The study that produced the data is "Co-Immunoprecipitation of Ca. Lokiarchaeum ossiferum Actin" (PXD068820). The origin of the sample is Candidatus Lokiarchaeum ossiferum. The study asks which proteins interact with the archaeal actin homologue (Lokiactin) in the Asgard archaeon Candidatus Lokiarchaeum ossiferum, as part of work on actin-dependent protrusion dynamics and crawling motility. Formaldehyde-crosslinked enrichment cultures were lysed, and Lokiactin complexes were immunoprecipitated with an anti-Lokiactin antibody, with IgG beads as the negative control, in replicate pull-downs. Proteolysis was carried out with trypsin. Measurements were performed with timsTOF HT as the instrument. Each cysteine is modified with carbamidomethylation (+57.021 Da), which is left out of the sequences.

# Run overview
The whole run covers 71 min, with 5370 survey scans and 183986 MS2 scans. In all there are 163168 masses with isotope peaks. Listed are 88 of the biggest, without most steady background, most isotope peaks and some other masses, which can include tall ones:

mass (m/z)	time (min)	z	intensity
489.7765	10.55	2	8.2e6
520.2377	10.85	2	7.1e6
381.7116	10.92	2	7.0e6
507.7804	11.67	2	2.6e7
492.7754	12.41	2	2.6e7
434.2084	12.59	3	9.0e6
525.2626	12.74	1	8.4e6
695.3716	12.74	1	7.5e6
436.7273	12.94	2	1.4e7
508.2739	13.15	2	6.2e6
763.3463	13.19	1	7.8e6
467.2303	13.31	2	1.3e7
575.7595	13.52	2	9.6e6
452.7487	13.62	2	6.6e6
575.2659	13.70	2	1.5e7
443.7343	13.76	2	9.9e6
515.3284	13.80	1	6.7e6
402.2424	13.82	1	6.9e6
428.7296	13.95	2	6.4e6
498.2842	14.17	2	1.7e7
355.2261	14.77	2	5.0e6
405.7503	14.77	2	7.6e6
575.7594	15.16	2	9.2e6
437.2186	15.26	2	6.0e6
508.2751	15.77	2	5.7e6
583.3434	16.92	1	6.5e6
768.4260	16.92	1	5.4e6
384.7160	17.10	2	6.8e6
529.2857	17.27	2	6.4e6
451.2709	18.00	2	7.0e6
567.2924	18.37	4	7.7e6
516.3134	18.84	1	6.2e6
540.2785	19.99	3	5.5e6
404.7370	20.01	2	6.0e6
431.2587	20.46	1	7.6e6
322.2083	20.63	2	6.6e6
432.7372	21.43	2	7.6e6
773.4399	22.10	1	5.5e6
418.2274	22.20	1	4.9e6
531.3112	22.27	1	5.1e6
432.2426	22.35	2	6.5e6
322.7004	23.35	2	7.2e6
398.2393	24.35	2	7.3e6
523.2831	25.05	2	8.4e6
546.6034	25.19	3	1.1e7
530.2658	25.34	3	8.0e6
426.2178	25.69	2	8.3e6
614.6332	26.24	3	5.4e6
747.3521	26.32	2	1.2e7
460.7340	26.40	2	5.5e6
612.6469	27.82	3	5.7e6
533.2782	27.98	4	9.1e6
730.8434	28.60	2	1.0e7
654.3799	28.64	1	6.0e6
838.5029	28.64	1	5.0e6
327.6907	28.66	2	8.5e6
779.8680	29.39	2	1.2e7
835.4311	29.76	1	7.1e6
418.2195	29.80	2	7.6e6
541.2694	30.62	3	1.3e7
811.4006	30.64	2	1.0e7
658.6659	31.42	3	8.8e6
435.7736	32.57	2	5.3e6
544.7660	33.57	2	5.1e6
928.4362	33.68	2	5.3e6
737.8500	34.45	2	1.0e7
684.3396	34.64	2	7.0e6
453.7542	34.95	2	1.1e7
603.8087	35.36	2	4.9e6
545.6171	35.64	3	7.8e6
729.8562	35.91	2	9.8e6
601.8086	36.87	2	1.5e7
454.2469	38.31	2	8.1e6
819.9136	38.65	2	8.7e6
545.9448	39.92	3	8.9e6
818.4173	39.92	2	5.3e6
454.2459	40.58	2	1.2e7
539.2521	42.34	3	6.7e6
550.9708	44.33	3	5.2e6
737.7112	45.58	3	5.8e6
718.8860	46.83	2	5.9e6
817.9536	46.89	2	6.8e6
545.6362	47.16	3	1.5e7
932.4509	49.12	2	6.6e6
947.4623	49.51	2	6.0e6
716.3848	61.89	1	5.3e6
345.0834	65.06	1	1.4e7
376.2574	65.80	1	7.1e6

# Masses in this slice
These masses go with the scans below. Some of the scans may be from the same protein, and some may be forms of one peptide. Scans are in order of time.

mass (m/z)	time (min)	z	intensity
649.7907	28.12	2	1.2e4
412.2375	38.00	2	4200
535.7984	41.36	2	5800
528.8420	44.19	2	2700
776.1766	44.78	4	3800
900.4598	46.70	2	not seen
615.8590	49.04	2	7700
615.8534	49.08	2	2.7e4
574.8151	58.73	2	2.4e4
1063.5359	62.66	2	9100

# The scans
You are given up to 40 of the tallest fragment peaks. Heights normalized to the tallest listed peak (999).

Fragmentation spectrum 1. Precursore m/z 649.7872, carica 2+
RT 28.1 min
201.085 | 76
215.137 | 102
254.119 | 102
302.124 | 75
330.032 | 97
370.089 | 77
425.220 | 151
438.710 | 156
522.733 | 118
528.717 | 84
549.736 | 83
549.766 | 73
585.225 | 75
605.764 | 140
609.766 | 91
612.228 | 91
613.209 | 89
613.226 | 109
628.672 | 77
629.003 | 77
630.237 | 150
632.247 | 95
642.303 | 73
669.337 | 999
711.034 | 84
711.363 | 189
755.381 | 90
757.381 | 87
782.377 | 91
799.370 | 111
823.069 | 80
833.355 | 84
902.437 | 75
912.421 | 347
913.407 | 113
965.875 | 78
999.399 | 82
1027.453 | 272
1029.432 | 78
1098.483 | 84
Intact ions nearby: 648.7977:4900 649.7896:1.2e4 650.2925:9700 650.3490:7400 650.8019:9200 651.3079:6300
Potential peptides:
- AEADNEPFYSR (prob. 99%)
From: Phosphoglucosamine mutase (NEF87_000719, A0ABY6HPE6)
Assignments: 669.34 y5; 912.42 y7; 1027.45 y8; 425.22 y3; 630.24 b6; 605.76 y10-NH3++; 612.23 b6-H2O; 613.21 b6-NH3; 1098.48 y9; 549.74 y9++; 201.09 b2

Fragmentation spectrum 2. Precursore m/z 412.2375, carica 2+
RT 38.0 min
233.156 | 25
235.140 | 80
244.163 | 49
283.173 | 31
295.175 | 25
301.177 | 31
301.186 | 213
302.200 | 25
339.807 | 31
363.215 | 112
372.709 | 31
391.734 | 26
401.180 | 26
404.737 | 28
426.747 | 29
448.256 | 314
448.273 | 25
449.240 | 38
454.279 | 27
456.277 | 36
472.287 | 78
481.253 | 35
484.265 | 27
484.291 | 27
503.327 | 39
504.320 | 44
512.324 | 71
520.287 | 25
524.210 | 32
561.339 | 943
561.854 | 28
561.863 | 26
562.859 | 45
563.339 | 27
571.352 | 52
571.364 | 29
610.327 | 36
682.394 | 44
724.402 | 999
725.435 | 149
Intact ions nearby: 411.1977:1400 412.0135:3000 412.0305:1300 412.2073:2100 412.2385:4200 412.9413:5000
Potential peptides:
- VYIFGPK (prob. 99%)
From: Phosphoglucosamine mutase (NEF87_000719, A0ABY6HPE6)
Assignments: 724.40 y6; 561.34 y5; 448.26 y4; 301.19 y3; 235.14 a2; 244.16 y2

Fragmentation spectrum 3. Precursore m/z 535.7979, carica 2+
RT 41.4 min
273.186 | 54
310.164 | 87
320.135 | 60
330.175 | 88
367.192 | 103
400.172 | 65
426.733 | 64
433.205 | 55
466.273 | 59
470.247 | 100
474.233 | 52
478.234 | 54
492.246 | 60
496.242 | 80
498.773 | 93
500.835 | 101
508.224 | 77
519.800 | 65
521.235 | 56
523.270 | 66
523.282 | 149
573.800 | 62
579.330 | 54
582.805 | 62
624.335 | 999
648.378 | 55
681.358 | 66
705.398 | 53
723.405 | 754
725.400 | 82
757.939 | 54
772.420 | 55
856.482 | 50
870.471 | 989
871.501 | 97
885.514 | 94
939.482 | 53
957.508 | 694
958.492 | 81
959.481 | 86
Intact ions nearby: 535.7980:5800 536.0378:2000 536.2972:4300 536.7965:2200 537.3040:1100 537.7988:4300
Potential peptides:
- LSFVTGVGYK (prob. 99%)
From: Phosphoglucosamine mutase (NEF87_000719, A0ABY6HPE6)
Assignments: 624.34 y6; 870.47 y8; 723.41 y7; 957.51 y9; 523.28 y5; 367.19 y3; 470.25 y9-H2O++; 330.18 b3-H2O; 426.73 y8-H2O++; 466.27 y4; 939.48 y9-H2O; 705.40 y7-H2O

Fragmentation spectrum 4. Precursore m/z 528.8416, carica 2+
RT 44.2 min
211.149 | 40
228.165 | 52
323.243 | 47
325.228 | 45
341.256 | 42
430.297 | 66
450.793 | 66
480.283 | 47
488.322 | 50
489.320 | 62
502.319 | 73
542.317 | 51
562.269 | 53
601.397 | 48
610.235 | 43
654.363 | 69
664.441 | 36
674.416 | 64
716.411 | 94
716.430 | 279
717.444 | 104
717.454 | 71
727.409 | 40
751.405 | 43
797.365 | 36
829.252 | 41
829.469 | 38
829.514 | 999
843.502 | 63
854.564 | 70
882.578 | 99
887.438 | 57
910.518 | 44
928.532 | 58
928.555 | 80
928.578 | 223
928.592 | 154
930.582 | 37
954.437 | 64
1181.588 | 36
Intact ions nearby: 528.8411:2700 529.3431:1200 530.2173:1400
Potential peptides:
- KVIDLSILR (prob. 99%)
From: Phosphoglucosamine mutase (NEF87_000719, A0ABY6HPE6)
Assignments: 829.51 y7; 716.43 y6; 928.58 y8; 882.58 b8; 488.32 y4; 601.40 y5; 323.24 b3-H2O; 341.26 b3

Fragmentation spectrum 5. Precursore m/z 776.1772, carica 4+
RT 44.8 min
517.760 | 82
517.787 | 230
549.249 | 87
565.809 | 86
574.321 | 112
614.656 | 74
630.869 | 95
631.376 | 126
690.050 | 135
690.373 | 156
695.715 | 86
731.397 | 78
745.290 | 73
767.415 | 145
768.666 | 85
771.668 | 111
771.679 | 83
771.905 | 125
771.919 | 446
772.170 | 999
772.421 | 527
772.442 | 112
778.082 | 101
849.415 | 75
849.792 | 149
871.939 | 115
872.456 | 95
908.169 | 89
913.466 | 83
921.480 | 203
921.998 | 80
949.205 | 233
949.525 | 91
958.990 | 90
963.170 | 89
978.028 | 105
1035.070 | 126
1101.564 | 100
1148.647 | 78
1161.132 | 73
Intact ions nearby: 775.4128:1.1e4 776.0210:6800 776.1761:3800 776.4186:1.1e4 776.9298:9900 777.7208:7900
Potential peptides:
- QEIGKPQPGVLLVSDDRPSANHLVGLYAK (prob. 60%)
From: Phosphoglucosamine mutase (NEF87_000719, A0ABY6HPE6), if the peptide is right
Assignments: 772.17 precursor-NH3++++ isotope; 772.42 b15-H2O++; 771.92 precursor-NH3++++; 517.79 b10++; 921.48 y17++; 690.05 y19+++; 631.38 b12++ isotope; 871.94 y16++; 574.32 b11++; 771.67 precursor-H2O++++; 978.03 y18++; 1101.56 b21++; 630.87 b12++; 565.81 b11-NH3++; 614.66 y17+++; 1161.13 y22++

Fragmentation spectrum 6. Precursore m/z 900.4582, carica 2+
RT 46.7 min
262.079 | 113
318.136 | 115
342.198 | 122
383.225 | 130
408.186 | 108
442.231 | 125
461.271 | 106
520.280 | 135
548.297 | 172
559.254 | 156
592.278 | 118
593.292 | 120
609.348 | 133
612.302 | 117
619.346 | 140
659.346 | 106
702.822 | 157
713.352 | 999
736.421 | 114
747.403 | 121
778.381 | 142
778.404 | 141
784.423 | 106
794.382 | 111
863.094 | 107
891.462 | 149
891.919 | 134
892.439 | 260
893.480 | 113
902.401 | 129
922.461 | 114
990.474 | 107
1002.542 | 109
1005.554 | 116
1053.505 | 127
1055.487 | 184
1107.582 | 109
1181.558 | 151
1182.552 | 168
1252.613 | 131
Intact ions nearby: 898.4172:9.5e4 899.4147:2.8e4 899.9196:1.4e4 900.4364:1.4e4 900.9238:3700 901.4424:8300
Potential peptides:
- IVSTFAQMEGQSFQVK (prob. 90%)
From: Phosphoglucosamine mutase (NEF87_000719, A0ABY6HPE6)
Assignments: 548.30 b5; 1182.55 y10 isotope; 1181.56 y10; 891.46 precursor-H2O++; 619.35 b6; 1252.61 y11; 383.23 b4-H2O; 1053.51 y9; 747.40 b7; 922.46 y8; 794.38 y14++; 990.47 b9-NH3

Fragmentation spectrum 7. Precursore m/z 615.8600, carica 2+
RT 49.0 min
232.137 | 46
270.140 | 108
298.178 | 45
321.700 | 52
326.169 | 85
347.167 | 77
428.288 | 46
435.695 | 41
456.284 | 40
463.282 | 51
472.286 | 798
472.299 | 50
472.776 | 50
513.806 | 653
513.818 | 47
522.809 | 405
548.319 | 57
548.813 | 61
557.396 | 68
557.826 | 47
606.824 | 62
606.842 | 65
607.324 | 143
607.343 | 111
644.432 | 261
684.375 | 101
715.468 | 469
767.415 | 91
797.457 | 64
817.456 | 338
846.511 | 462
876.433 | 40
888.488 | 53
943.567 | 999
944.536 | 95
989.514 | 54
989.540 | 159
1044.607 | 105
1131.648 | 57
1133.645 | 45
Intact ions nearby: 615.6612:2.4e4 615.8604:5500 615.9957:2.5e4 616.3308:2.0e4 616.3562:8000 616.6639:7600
Potential peptides:
- VSTPMASALLLK (prob. 99%)
From: Large ribosomal subunit protein uL11 (rpl11, A0ABY6HYH7)
Assignments: 943.57 y9; 472.29 y9++; 513.81 y10-H2O++; 715.47 y7; 846.51 y8; 522.81 y10++; 644.43 y6; 607.34 precursor-NH3++; 270.14 b3-H2O; 1044.61 y10; 557.40 y5; 1131.65 y11; 463.28 y9-H2O++

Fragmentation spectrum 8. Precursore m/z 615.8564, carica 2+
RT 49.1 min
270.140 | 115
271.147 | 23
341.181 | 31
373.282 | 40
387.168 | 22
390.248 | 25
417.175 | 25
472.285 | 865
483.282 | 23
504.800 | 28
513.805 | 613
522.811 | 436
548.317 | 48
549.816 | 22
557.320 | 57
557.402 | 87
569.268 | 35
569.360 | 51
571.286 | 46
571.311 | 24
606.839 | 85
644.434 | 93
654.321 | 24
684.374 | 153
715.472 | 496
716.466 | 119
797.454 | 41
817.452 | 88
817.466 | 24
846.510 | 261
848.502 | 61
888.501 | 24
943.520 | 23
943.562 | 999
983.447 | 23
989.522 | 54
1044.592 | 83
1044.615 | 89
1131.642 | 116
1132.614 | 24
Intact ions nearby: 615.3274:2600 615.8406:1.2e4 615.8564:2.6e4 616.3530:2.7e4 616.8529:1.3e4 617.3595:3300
Same precursor as scan 7 and at about the same time. Recurring here: scan 7's y6, y7, y8, y9, y9++, y10, y10++ and y11.
Potential peptides:
- VSTPMASALLLK (prob. 99%)
From: Large ribosomal subunit protein uL11 (rpl11, A0ABY6HYH7)
Assignments: 943.56 y9; 472.29 y9++; 513.81 y10-H2O++; 715.47 y7; 522.81 y10++; 846.51 y8; 1131.64 y11; 270.14 b3-H2O; 644.43 y6; 1044.62 y10; 557.40 y5; 557.32 y11-H2O++; 373.28 y3; 569.27 b6-H2O; 387.17 int. PMAS

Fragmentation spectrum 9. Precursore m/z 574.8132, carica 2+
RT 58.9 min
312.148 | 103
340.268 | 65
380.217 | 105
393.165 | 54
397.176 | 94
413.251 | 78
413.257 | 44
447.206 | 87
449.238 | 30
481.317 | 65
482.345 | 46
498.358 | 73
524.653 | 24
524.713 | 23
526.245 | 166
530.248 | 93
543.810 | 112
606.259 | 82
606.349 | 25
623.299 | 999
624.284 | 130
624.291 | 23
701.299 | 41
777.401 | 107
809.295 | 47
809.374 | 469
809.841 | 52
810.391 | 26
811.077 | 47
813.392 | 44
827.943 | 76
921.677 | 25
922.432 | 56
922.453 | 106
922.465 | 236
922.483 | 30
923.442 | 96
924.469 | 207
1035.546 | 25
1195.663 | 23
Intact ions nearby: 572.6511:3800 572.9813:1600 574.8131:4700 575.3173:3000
Potential peptides:
- LLLWPYMGR (prob. 90%)
From: Phosphoglucosamine mutase (NEF87_000719, A0ABY6HPE6)
Assignments: 623.30 y5; 809.37 y6; 922.47 y7; 526.25 y4; 312.15 y5++; 447.21 int. WPY; 606.26 y5-NH3; 413.26 int. LLW; 1035.55 y8

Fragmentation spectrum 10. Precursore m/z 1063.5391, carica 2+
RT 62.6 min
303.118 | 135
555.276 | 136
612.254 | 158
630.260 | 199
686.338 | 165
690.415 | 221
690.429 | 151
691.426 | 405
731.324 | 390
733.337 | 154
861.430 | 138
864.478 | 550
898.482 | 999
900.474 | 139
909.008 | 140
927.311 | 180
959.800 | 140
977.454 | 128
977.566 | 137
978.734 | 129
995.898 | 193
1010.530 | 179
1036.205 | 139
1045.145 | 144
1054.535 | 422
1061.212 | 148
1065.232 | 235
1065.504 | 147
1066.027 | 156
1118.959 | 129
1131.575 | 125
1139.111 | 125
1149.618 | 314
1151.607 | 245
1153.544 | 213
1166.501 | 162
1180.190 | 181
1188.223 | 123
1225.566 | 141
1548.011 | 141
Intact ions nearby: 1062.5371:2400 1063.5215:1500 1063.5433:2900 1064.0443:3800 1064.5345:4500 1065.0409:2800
Potential peptides:
- GSGEPTTTFVGDLSFEQILK (prob. 90%)
From: Large ribosomal subunit protein uL11 (rpl11, A0ABY6HYH7)
Assignments: 898.48 y16++; 864.48 y7; 1054.54 precursor-H2O++; 731.32 b8; 1149.62 y10; 612.25 b7-H2O; 977.57 y8; 977.45 b10

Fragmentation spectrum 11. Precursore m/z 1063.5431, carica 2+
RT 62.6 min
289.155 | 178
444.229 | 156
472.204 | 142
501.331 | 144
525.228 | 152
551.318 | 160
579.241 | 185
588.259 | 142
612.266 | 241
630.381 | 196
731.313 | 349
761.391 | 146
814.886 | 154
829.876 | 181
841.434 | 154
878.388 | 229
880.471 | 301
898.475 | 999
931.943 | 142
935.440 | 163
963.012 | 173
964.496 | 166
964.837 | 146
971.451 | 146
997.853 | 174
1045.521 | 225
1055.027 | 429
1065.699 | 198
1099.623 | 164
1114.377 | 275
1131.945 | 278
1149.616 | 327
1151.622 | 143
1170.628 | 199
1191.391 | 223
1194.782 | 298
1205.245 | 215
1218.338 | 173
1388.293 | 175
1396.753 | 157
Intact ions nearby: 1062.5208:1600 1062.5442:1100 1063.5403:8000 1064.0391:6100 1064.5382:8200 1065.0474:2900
Same precursor as scan 10 and at about the same time. The peaks in common include that scan's b8, y10 and y16++.
Potential peptides:
- GSGEPTTTFVGDLSFEQILK (prob. 90%)
From: Large ribosomal subunit protein uL11 (rpl11, A0ABY6HYH7)
Assignments: 898.48 y16++; 1055.03 precursor-NH3++; 731.31 b8; 1149.62 y10; 612.27 b7-H2O; 878.39 b9; 630.38 y5; 963.01 y17++; 841.43 y15-NH3++; 501.33 y4

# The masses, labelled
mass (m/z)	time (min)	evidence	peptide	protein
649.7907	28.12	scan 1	AEADNEPFYSR	Phosphoglucosamine mutase (A0ABY6HPE6)
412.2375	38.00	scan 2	VYIFGPK	Phosphoglucosamine mutase (A0ABY6HPE6)
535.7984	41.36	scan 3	LSFVTGVGYK	Phosphoglucosamine mutase (A0ABY6HPE6)
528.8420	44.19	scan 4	KVIDLSILR	Phosphoglucosamine mutase (A0ABY6HPE6)
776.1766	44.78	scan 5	QEIGKPQPGVLLVSDDRPSANHLVGLYAK (uncertain)	Phosphoglucosamine mutase (A0ABY6HPE6), if the peptide is right
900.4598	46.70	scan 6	IVSTFAQMEGQSFQVK	Phosphoglucosamine mutase (A0ABY6HPE6)
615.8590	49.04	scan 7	VSTPMASALLLK	rpl11
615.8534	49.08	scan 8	VSTPMASALLLK	rpl11
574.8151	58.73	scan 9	LLLWPYMGR	Phosphoglucosamine mutase (A0ABY6HPE6)
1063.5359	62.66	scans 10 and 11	GSGEPTTTFVGDLSFEQILK	rpl11

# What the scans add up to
- Scans 1, 2, 3, 4, 6 and 9: 6 peptides of Phosphoglucosamine mutase (NEF87_000719, A0ABY6HPE6). These scans cover residues 126-136, 225-233, 237-245, 357-366, 502-517 and 558-564 of its 582 residues. Scan 5 may belong here too.
- Scans 7, 8, 10 and 11: 2 peptides of Large ribosomal subunit protein uL11 (rpl11, A0ABY6HYH7). These scans cover residues 69-80 and 87-106 of its 164 residues.